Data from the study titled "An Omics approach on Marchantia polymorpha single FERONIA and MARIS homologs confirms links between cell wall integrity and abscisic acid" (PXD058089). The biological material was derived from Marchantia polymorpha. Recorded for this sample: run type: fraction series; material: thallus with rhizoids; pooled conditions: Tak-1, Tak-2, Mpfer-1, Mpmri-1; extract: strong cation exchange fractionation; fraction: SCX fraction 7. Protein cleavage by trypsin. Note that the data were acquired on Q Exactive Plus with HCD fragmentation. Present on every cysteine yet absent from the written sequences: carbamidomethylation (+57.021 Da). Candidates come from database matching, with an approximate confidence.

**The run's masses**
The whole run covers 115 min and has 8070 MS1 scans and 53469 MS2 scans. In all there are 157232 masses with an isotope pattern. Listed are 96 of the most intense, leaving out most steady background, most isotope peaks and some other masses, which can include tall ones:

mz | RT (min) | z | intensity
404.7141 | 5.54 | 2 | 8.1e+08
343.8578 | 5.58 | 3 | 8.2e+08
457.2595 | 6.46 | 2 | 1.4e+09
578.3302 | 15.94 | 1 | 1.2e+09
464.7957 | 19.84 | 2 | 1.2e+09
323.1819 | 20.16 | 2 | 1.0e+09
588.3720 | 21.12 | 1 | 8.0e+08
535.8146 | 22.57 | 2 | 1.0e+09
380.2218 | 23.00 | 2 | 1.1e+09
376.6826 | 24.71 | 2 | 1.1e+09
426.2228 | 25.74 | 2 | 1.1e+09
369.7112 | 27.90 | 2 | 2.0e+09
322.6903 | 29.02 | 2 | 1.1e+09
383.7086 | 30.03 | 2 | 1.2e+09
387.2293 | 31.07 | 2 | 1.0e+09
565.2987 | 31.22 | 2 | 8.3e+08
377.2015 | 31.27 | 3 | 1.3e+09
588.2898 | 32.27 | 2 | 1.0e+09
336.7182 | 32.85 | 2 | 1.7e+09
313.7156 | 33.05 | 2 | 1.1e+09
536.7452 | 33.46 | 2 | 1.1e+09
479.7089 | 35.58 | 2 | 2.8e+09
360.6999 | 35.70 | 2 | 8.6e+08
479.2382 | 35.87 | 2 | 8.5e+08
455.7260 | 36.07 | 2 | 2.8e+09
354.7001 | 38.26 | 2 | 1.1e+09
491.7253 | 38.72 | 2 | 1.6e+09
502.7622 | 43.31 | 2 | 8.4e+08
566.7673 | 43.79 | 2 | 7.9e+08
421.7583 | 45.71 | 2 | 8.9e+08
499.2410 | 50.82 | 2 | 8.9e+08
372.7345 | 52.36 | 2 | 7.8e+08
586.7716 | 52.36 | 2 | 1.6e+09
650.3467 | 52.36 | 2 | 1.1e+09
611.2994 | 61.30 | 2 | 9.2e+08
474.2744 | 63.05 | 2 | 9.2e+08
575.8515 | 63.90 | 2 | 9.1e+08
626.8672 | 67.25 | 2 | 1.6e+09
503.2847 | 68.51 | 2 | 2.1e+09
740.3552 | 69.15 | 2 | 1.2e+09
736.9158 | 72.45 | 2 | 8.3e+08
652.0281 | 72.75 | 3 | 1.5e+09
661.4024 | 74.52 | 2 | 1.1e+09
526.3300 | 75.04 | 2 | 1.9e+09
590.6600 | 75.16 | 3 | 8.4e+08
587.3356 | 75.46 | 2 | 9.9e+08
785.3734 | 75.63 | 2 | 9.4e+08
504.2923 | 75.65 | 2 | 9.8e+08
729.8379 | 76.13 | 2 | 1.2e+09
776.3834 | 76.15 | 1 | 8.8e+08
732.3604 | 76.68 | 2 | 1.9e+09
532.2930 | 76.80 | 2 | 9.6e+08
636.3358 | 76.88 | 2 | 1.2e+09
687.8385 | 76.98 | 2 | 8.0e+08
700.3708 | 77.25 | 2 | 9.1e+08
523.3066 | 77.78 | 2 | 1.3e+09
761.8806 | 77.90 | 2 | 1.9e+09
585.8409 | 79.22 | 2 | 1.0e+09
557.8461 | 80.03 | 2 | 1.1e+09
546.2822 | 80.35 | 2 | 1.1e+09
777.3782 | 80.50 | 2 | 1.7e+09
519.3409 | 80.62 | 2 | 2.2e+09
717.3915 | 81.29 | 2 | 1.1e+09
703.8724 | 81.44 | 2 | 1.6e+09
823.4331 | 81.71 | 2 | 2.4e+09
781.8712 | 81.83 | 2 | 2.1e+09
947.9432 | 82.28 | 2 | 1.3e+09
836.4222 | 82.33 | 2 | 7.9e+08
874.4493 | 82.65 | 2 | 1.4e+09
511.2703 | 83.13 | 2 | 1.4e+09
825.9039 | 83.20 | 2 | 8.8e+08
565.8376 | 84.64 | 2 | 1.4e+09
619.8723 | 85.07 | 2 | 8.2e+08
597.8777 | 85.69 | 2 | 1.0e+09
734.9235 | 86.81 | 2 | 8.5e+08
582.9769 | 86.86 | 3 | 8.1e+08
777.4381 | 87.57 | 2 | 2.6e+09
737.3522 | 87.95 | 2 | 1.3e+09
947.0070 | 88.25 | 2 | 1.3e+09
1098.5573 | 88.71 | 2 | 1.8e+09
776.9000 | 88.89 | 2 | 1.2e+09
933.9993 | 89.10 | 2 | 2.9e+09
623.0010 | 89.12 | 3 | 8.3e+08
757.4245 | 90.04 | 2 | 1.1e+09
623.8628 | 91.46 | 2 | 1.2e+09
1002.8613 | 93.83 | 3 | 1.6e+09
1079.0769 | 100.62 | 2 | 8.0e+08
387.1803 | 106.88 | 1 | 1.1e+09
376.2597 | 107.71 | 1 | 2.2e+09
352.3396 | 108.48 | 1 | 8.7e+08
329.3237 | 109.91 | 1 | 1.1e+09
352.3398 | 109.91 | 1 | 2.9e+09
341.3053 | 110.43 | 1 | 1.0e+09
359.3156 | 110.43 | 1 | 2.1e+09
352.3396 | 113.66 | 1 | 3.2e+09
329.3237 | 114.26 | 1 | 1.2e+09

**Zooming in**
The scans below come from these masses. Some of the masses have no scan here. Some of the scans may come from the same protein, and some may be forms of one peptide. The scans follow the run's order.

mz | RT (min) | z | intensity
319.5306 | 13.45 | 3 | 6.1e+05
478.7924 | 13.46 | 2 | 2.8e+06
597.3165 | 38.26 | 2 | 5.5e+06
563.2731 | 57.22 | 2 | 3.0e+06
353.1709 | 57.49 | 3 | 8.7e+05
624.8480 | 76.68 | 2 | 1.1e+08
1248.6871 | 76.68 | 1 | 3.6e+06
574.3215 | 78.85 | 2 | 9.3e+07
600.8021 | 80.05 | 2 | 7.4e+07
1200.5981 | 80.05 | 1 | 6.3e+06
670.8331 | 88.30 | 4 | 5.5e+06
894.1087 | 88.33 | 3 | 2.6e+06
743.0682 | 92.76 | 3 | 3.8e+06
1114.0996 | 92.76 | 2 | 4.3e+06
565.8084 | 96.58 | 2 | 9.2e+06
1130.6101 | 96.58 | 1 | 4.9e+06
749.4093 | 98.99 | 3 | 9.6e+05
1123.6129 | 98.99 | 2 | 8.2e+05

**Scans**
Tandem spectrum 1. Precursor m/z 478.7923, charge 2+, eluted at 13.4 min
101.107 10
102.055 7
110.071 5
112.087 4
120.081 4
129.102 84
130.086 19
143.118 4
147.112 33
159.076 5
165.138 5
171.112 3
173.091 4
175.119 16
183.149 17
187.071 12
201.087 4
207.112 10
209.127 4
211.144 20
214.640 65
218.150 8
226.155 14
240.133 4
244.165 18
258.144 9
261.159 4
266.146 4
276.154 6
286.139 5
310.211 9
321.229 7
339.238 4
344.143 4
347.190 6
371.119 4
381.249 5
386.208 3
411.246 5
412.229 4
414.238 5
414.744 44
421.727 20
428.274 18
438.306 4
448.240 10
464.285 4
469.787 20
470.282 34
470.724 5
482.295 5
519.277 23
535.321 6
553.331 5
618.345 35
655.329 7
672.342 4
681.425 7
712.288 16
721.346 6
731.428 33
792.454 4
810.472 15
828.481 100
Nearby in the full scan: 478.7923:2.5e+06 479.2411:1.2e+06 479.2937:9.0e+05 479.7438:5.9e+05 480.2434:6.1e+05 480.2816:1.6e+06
Best candidate: KPLVATAEK
How sure: 0.99
Next best: nothing close
From: Cullin-4 (Mp_1g07340, A0AAF6AMI5)
Peak annotations: 828.481 [y8], 129.102 [y1-18], 414.744 [y8^2], 618.345 [y6], 470.282 [prec-17^2], 147.112 [y1], 731.428 [y7], 519.277 [y5], 469.787 [prec-18^2], 211.144 [b4-17^2], 130.086 [y1-17], 810.472 [b8], 226.155 [b2], 448.240 [y4], 101.107 [a1], 310.211 [int(PLV)], 258.144 [y2-18], 681.425 [b7], 321.229 [b3-18], 102.055 [imm. E], 347.190 [y3], 276.154 [y2], 553.331 [int(PLVATA)], 482.295 [int(PLVAT)], 381.249 [int(PLVA)], 143.118 [int(VA-28)], 438.306 [b4], 792.454 [b8-18], 209.127 [b2-17], 201.087 [int(AE)], 173.091 [int(AT)], 339.238 [b3], 171.112 [int(VA)]

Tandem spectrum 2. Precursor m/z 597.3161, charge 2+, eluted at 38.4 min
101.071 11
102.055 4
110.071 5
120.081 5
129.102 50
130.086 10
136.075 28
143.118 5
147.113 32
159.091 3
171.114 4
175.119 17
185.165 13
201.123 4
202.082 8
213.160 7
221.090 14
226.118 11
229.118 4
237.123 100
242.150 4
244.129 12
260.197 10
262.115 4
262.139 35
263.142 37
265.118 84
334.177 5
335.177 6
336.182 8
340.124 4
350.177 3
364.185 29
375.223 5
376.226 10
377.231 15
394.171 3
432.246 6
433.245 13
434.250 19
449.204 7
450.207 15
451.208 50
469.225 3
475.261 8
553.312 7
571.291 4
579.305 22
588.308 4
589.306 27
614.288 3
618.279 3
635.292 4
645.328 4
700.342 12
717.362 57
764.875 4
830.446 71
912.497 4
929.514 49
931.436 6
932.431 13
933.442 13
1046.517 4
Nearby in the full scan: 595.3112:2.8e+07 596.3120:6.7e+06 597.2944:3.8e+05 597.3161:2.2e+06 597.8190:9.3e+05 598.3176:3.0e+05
Best candidate: TYVIQNSNVR
How sure: 0.99
Next best: nothing close
From: Cullin-4 (Mp_1g07340, A0AAF6AMI5)
Peak annotations: 237.123 [a2], 265.118 [b2], 830.446 [y7], 717.362 [y6], 929.514 [y8], 364.185 [b3], 136.075 [imm. Y], 589.306 [y5], 175.119 [y1], 185.165 [int(VI-28)], 700.342 [y6-17], 101.071 [imm. Q], 202.082 [int(NS)], 475.261 [y4], 213.160 [int(VI)], 588.308 [prec-18^2], 571.291 [y5-18], 242.150 [int(IQ)], 350.177 [y6-18^2]

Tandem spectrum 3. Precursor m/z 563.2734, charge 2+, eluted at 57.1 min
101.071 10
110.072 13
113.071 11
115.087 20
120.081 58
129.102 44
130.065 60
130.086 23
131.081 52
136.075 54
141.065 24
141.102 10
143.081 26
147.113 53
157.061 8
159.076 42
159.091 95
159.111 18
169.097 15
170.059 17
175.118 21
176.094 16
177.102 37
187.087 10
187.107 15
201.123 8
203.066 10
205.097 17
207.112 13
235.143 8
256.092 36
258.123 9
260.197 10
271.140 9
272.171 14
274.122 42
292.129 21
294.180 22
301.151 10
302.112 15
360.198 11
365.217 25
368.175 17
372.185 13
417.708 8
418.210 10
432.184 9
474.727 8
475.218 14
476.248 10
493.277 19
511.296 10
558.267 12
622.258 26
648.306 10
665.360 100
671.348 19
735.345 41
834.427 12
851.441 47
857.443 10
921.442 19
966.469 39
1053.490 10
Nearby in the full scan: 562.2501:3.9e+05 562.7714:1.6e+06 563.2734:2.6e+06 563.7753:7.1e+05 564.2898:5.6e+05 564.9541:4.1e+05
Best candidate: GFSVLM(ox)DANR
How sure: 0.95
Next best: nothing close
From: Cullin-4 (Mp_1g07340, A0AAF6AMI5)
Peak annotations: 120.081 [imm. F], 274.122 [b3-18], 735.345 [y6], 177.102 [a2], 622.258 [y5], 292.129 [b3], 175.118 [y1], 671.348 [y6-64], 921.442 [y8], 205.097 [b2], 368.175 [y6^2], 475.218 [y4], 360.198 [y3], 187.087 [b2-18], 857.443 [y8-64], 417.708 [y7^2]
Likely co-fragmented peptide: ASDWTAQAFK [z=2] - 147.113 [y1], 159.076 [b2], 294.180 [y2], 365.217 [y3], 493.277 [y4], 665.360 [y6], 851.441 [y7], 966.469 [y8], 1053.490 [y9]

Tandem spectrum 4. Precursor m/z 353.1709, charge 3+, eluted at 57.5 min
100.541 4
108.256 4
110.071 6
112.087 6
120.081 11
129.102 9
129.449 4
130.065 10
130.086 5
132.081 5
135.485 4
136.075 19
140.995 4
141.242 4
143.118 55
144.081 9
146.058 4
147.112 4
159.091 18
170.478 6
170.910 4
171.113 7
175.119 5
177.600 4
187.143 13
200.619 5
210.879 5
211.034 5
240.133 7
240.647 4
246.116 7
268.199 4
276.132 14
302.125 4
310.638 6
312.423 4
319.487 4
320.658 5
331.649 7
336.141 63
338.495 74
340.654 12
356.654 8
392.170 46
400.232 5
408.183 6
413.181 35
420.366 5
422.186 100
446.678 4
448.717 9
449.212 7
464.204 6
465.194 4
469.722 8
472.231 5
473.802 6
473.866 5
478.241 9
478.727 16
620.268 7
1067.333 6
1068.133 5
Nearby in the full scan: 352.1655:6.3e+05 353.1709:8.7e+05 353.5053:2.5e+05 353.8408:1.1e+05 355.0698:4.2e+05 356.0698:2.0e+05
Best candidate: TIYEIPGAR with a calcium ion in place of two protons (+37.947 Da) (unlocalised)
How sure: 0.90
Next best: nothing close
From: Aminotransferase class I/classII large domain-containing protein (AXG93_4472s1000, A0A176VK80)
Peak annotations: 422.186 [y7^2], 413.181 [y7-18^2], 136.075 [imm. Y], 478.727 [y8^2], 187.143 [a2], 340.654 [y6^2], 469.722 [y8-18^2], 331.649 [y6-18^2], 112.087 [imm. R-17], 175.119 [y1], 200.619 [y4^2], 400.232 [y4], 319.487 [y8^3]

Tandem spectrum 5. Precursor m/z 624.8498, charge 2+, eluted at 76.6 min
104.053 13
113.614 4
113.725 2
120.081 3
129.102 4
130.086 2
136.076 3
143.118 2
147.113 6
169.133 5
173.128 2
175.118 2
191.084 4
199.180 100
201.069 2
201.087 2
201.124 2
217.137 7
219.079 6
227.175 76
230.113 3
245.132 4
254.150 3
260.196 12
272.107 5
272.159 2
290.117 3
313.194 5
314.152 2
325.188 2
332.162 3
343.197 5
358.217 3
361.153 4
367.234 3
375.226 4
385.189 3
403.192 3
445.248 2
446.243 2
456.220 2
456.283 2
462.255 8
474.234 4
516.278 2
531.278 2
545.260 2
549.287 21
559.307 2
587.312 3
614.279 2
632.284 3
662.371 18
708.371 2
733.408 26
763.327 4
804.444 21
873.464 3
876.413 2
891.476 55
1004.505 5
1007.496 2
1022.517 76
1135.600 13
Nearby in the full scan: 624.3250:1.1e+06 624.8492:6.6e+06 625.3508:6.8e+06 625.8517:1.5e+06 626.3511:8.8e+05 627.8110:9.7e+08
Best candidate: ILMSAALSSDLK
How sure: 0.99
Next best: nothing close
From: KOW domain-containing protein (AXG93_3256s1440, A0A176VK13)
Peak annotations: 199.180 [a2], 227.175 [b2], 1022.517 [y10], 891.476 [y9], 733.408 [y7], 804.444 [y8], 549.287 [y5], 662.371 [y6], 104.053 [imm. M], 1135.600 [y11], 260.196 [y2], 462.255 [y4], 217.137 [int(LM-28)], 147.113 [y1], 219.079 [int(MS)], 343.197 [int(SAAL)], 1004.505 [y10-18], 272.107 [int(MSA-18)], 129.102 [y1-18], 361.153 [int(MSAA)], 191.084 [int(MS-28)], 375.226 [y3], 245.132 [int(LM)], 873.464 [y9-18], 230.113 [int(SAA)], 358.217 [b3], 290.117 [int(MSA)], 332.162 [int(LMS)], 254.150 [int(ALS-18)], 130.086 [y1-17], 446.243 [y9^2], 272.159 [int(ALS)], 201.124 [int(LS)], 314.152 [int(LMS-18)], 531.278 [y5-18], 173.128 [int(LS-28)], 445.248 [b4], 201.069 [int(MS-18)]

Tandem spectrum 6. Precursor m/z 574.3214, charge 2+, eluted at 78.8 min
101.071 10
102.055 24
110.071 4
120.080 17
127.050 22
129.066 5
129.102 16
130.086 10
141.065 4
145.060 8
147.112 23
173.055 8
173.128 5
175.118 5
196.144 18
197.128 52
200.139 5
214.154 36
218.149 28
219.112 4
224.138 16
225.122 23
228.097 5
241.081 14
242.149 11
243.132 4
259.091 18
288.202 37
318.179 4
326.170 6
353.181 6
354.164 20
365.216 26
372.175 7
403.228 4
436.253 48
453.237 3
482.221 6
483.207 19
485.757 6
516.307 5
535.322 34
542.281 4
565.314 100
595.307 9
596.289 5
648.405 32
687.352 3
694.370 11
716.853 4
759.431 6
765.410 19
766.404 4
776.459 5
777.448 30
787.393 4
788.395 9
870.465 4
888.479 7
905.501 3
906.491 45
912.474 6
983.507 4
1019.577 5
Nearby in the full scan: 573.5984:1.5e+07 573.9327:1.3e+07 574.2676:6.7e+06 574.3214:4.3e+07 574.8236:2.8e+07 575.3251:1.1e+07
Best candidate: QLEELVAFAK
How sure: 0.99
Next best: nothing close
From: Aminotransferase class I/classII large domain-containing protein (AXG93_4472s1000, A0A176VK80)
Peak annotations: 565.314 [prec-18^2], 436.253 [y4], 906.491 [y8], 214.154 [a2], 535.322 [y5], 648.405 [y6], 777.448 [y7], 218.149 [y2], 365.216 [y3], 102.055 [imm. E], 225.122 [b2-17], 147.112 [y1], 354.164 [b3-17], 483.207 [b4-17], 765.410 [b7-18], 259.091 [int(EE)], 120.080 [imm. F], 224.138 [b2-18], 129.102 [y1-18], 241.081 [int(EE-18)], 242.149 [b2], 694.370 [b6-18], 101.071 [a1], 130.086 [y1-17], 595.307 [b5-18], 888.479 [y8-18], 372.175 [int(LEE)], 912.474 [b8-18], 353.181 [b3-18], 759.431 [y7-18], 482.221 [b4-18], 596.289 [b5-17], 200.139 [y2-18], 1019.577 [y9], 219.112 [int(AF)], 318.179 [int(VAF)], 243.132 [int(LE)], 983.507 [b9-18]

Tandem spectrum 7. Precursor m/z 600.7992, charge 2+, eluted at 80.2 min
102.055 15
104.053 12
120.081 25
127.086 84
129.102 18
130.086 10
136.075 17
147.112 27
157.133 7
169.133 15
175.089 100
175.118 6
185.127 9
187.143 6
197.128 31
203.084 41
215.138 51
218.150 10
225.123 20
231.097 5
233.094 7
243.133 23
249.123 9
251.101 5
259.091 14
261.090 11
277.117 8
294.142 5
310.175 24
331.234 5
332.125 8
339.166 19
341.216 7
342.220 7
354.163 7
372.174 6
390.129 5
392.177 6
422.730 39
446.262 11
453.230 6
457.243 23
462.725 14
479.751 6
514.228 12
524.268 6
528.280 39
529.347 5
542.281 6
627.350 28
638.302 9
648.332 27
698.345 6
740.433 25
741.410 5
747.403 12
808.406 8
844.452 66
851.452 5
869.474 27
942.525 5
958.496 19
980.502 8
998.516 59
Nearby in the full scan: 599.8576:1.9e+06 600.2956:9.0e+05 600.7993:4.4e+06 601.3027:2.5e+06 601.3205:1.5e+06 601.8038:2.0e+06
Best candidate: AMEELVAFYK
How sure: 0.90
Next best: nothing close
From: Aminotransferase class I/classII large domain-containing protein (AXG93_4472s1000, A0A176VK80)
Peak annotations: 175.089 [a2], 998.516 [y8], 215.138 [int(EL-28)], 203.084 [b2], 528.280 [y4], 627.350 [y5], 869.474 [y7], 147.112 [y1], 120.081 [imm. F], 740.433 [y6], 310.175 [y2], 457.243 [y3], 243.133 [int(EL)], 225.123 [int(EL-18)], 129.102 [y1-18], 136.075 [imm. Y], 102.055 [imm. E], 259.091 [int(EE)], 104.053 [imm. M], 261.090 [int(ME)], 130.086 [y1-17], 332.125 [b3], 980.502 [y8-18], 354.163 [int(EEL-18)], 233.094 [int(ME-28)], 372.174 [int(EEL)], 231.097 [int(EE-28)], 390.129 [int(MEE)]

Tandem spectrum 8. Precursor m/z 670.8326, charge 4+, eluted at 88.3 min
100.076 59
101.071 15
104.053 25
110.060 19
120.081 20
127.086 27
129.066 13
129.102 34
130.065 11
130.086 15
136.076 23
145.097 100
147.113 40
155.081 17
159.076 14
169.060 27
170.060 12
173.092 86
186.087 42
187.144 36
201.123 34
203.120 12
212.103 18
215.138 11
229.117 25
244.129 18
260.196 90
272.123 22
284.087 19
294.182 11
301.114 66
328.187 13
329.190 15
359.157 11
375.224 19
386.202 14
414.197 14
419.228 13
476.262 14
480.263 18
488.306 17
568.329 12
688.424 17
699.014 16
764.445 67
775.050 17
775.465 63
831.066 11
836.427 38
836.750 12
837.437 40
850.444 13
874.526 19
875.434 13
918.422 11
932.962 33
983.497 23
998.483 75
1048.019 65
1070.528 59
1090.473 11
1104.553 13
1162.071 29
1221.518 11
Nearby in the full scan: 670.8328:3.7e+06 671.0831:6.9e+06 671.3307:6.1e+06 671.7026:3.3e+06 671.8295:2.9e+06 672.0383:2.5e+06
Best candidate: ATGQDIVMDEEKDKDMVSSLLDLK
How sure: 0.99
Next best: nothing close
From: Cullin-4 (Mp_1g07340, A0AAF6AMI5)
Peak annotations: 145.097 [a2], 260.196 [y2], 173.092 [b2], 998.483 [y17^2], 301.114 [int(GQD)], 1048.019 [y18^2], 186.087 [int(GQ)], 147.113 [y1], 201.123 [int(SL)], 129.102 [y1-18], 932.962 [y16^2], 1162.071 [y20^2], 104.053 [imm. M], 229.117 [int(DI)], 375.224 [y3], 874.526 [y8], 244.129 [int(KD)], 212.103 [b3-18], 155.081 [b2-18], 488.306 [y4], 775.050 [y20^3], 688.424 [y6], 699.014 [y18^3], 130.086 [y1-17], 101.071 [imm. Q], 159.076 [int(TG)], 414.197 [int(GQDI)], 1104.553 [y19^2], 328.187 [int(DIV)], 836.750 [y22^3], 359.157 [int(DKD)]

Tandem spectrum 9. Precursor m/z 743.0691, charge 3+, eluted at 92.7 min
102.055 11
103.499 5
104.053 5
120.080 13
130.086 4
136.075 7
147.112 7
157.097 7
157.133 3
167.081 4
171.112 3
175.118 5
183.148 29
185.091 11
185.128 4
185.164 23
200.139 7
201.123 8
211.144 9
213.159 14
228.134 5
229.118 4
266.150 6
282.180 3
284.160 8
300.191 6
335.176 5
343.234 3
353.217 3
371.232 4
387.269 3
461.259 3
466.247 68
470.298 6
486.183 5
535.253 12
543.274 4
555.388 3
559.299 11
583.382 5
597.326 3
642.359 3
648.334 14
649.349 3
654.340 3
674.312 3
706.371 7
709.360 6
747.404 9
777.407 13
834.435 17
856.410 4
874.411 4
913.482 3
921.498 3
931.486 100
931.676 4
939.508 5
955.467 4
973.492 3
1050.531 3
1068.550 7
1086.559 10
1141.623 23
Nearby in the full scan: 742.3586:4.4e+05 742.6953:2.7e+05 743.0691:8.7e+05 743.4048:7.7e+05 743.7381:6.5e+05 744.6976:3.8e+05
Best candidate: VISLGIGDTTEPIPSVIAEGMK
How sure: 0.99
Next best: nothing close
From: Aminotransferase class I/classII large domain-containing protein (AXG93_4472s1000, A0A176VK80)
Peak annotations: 931.486 [y9], 466.247 [y9^2], 183.148 [int(PI-28)], 185.164 [a2], 1141.623 [y11], 834.435 [y8], 213.159 [b2], 648.334 [y6], 535.253 [y5], 102.055 [imm. E], 185.091 [int(PS)], 1086.559 [b11], 211.144 [int(PI)], 747.404 [y7], 201.123 [int(IS)], 284.160 [int(PSV)], 147.112 [y1], 1068.550 [b11-18], 157.097 [int(PS-28)], 300.191 [b3], 266.150 [int(PSV-18)], 470.298 [b5], 583.382 [b6], 104.053 [imm. M], 335.176 [y3], 228.134 [int(GIG)], 939.508 [b10-18], 167.081 [int(PS-18)], 185.128 [int(IA)], 130.086 [y1-17], 597.326 [int(PSVIAE)], 282.180 [b3-18], 157.133 [int(IA-28)], 913.482 [y9-18], 171.112 [int(LG)], 555.388 [a6]

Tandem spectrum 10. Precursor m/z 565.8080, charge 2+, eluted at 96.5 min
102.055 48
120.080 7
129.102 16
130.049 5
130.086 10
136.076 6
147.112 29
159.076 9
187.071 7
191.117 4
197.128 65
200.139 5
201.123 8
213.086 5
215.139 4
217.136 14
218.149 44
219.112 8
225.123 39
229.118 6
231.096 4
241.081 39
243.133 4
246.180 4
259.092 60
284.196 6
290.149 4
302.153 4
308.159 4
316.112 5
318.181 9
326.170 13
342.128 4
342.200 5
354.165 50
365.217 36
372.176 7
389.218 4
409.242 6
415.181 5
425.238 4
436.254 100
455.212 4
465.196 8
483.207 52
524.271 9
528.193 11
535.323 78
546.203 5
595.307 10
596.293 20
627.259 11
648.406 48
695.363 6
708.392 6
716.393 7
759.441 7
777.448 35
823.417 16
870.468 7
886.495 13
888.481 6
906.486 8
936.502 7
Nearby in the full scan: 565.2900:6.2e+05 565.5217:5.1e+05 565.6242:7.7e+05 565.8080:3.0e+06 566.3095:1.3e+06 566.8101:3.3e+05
Relative to scan 6, this peptide measures about 17.03 Da lighter. Recurring here: scan 6's y1, y2, y3, y4, y5, y6, y7 and y8. Moved by the same mass: that scan's b2 to 225.123.
Best candidate: (pyro)-QLEELVAFAK
How sure: 0.99
Next best: nothing close
From: Aminotransferase class I/classII large domain-containing protein (AXG93_4472s1000, A0A176VK80)
Peak annotations: 436.254 [y4], 535.323 [y5], 197.128 [a2], 259.092 [int(EE)], 483.207 [b4], 354.165 [b3], 102.055 [imm. E], 648.406 [y6], 218.149 [y2], 225.123 [b2], 241.081 [int(EE-18)], 365.217 [y3], 777.448 [y7], 147.112 [y1], 596.293 [b5], 129.102 [y1-18], 326.170 [a3], 130.086 [y1-17], 318.181 [int(VAF)], 906.486 [y8], 201.123 [y2-17], 465.196 [b4-18], 219.112 [int(AF)], 759.441 [y7-18], 372.176 [int(LEE)], 120.080 [imm. F], 888.481 [y8-18], 284.196 [int(LVA)], 695.363 [b6], 200.139 [y2-18], 342.200 [int(ELV)], 191.117 [int(AF-28)], 231.096 [int(EE-28)], 290.149 [int(AFA)], 455.212 [a4], 215.139 [int(LE-28)], 243.133 [int(LE)], 389.218 [int(VAFA)]

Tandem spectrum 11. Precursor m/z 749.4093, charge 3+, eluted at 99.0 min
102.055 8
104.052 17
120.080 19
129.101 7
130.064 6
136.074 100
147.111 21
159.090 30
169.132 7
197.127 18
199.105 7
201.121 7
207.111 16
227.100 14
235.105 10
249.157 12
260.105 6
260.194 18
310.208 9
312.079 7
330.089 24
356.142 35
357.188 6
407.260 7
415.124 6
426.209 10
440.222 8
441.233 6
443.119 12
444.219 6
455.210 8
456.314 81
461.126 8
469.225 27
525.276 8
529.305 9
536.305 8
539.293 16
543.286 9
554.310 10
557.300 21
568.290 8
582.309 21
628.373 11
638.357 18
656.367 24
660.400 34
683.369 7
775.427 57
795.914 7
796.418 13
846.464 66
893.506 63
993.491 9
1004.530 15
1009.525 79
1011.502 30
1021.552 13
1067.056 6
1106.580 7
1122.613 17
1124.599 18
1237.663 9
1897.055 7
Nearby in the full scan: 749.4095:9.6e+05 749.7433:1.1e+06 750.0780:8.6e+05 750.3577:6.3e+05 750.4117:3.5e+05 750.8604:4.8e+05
Best candidate: LGWTVVPEELLYADGFPVIK
How sure: 0.99
Next best: nothing close
From: Aminotransferase class I/classII large domain-containing protein (AXG93_4472s1000, A0A176VK80)
Peak annotations: 136.074 [imm. Y], 456.314 [y4], 1009.525 [y9], 846.464 [y8], 775.427 [y7], 356.142 [int(PEE)], 660.400 [y6], 159.090 [imm. W], 1011.502 [b9], 469.225 [int(PEEL)], 656.367 [b6], 582.309 [int(PEELL)], 147.111 [y1], 557.300 [b5], 120.080 [imm. F], 638.357 [b6-18], 260.194 [y2], 197.127 [int(VP)], 1122.613 [y10], 207.111 [int(YA-28)], 539.293 [b5-18], 227.100 [int(PE)], 796.418 [y14^2 13C], 628.373 [a6], 235.105 [int(YA)], 1237.663 [b11], 310.208 [int(PVI)], 993.491 [b9-18], 529.305 [a5], 102.055 [imm. E], 440.222 [b4-18], 455.210 [int(VPEE)], 201.121 [int(TV)], 169.132 [int(VP-28)], 1106.580 [b10-18], 129.101 [y1-18], 199.105 [int(PE-28)], 795.914 [y14^2], 444.219 [int(GWTV)], 357.188 [b3], 1067.056 [y19^2]

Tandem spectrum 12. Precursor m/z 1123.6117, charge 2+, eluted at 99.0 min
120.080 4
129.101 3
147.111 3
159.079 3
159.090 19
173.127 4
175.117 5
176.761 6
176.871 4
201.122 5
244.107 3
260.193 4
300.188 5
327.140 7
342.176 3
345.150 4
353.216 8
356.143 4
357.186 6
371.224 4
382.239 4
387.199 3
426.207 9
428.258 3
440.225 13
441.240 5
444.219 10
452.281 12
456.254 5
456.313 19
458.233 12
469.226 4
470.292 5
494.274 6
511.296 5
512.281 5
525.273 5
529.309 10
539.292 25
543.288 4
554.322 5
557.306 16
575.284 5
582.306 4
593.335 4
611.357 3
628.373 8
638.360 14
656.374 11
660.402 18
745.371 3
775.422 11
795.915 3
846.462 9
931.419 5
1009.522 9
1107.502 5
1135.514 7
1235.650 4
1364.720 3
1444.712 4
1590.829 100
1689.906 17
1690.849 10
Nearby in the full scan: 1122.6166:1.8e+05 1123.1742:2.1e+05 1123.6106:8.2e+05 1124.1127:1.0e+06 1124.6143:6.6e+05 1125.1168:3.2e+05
The same neutral mass as scan 11, in a different charge state and at about the same time. Shared peaks include that scan's y1, y2, y4, y6, y7, y8, y9 and y14^2.
Best candidate: LGWTVVPEELLYADGFPVIK
How sure: 0.99
Next best: nothing close
From: Aminotransferase class I/classII large domain-containing protein (AXG93_4472s1000, A0A176VK80)
Peak annotations: 1590.829 [y14], 539.292 [b5-18], 456.313 [y4], 159.090 [imm. W], 660.402 [y6], 1689.906 [y15], 557.306 [b5], 638.360 [b6-18], 440.225 [b4-18], 458.233 [b4], 656.374 [b6], 775.422 [y7], 529.309 [a5], 444.219 [int(GWTV)], 1009.522 [y9], 846.462 [y8], 628.373 [a6], 327.140 [int(GWT-18)], 357.186 [b3], 300.188 [int(TVV)], 201.122 [int(TV)], 345.150 [int(GWT)], 582.306 [int(PEELL)], 469.226 [int(PEEL)], 173.127 [int(TV-28)], 260.193 [y2], 120.080 [imm. F], 356.143 [int(PEE)], 147.111 [y1], 129.101 [y1-18], 745.371 [int(PEELLY)], 387.199 [int(WTV)], 244.107 [int(GW)], 1364.720 [y12], 795.915 [y14^2]

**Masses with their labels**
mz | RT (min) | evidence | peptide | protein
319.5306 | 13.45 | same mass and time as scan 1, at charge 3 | KPLVATAEK | Cullin-4 (A0AAF6AMI5)
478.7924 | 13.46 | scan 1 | KPLVATAEK | Cullin-4 (A0AAF6AMI5)
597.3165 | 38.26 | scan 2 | TYVIQNSNVR | Cullin-4 (A0AAF6AMI5)
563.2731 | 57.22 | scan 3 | GFSVLM(ox)DANR | Cullin-4 (A0AAF6AMI5)
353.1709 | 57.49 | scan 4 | TIYEIPGAR and a calcium ion in place of two protons (+37.947 Da), position not fixed by the fragments | Aminotransferase class I/classII large domain-containing protein (A0A176VK80)
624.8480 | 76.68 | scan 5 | ILMSAALSSDLK | KOW domain-containing protein (A0A176VK13)
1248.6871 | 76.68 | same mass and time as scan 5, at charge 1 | ILMSAALSSDLK | KOW domain-containing protein (A0A176VK13)
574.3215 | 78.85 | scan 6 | QLEELVAFAK | Aminotransferase class I/classII large domain-containing protein (A0A176VK80)
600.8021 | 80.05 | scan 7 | AMEELVAFYK | Aminotransferase class I/classII large domain-containing protein (A0A176VK80)
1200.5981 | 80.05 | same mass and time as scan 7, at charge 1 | AMEELVAFYK | Aminotransferase class I/classII large domain-containing protein (A0A176VK80)
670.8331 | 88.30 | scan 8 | ATGQDIVMDEEKDKDMVSSLLDLK | Cullin-4 (A0AAF6AMI5)
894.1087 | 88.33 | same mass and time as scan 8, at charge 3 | ATGQDIVMDEEKDKDMVSSLLDLK | Cullin-4 (A0AAF6AMI5)
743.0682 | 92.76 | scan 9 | VISLGIGDTTEPIPSVIAEGMK | Aminotransferase class I/classII large domain-containing protein (A0A176VK80)
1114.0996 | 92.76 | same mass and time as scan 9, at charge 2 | VISLGIGDTTEPIPSVIAEGMK | Aminotransferase class I/classII large domain-containing protein (A0A176VK80)
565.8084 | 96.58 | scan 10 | (pyro)-QLEELVAFAK | Aminotransferase class I/classII large domain-containing protein (A0A176VK80)
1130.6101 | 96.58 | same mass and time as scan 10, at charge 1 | (pyro)-QLEELVAFAK | Aminotransferase class I/classII large domain-containing protein (A0A176VK80)
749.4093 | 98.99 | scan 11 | LGWTVVPEELLYADGFPVIK | Aminotransferase class I/classII large domain-containing protein (A0A176VK80)
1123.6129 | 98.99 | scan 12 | LGWTVVPEELLYADGFPVIK | Aminotransferase class I/classII large domain-containing protein (A0A176VK80)

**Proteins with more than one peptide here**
- Scans 1, 2, 3 and 8: 4 peptides of Cullin-4 (Mp_1g07340, A0AAF6AMI5). These scans cover residues 211-220, 336-344, 358-367 and 397-420 of its 811 residues.
- Scans 4, 6, 7, 9, 10, 11 and 12: 5 peptides of Aminotransferase class I/classII large domain-containing protein (AXG93_4472s1000, A0A176VK80). These scans cover residues 103-124, 267-276, 299-307, 327-346 and 378-387 of its 474 residues.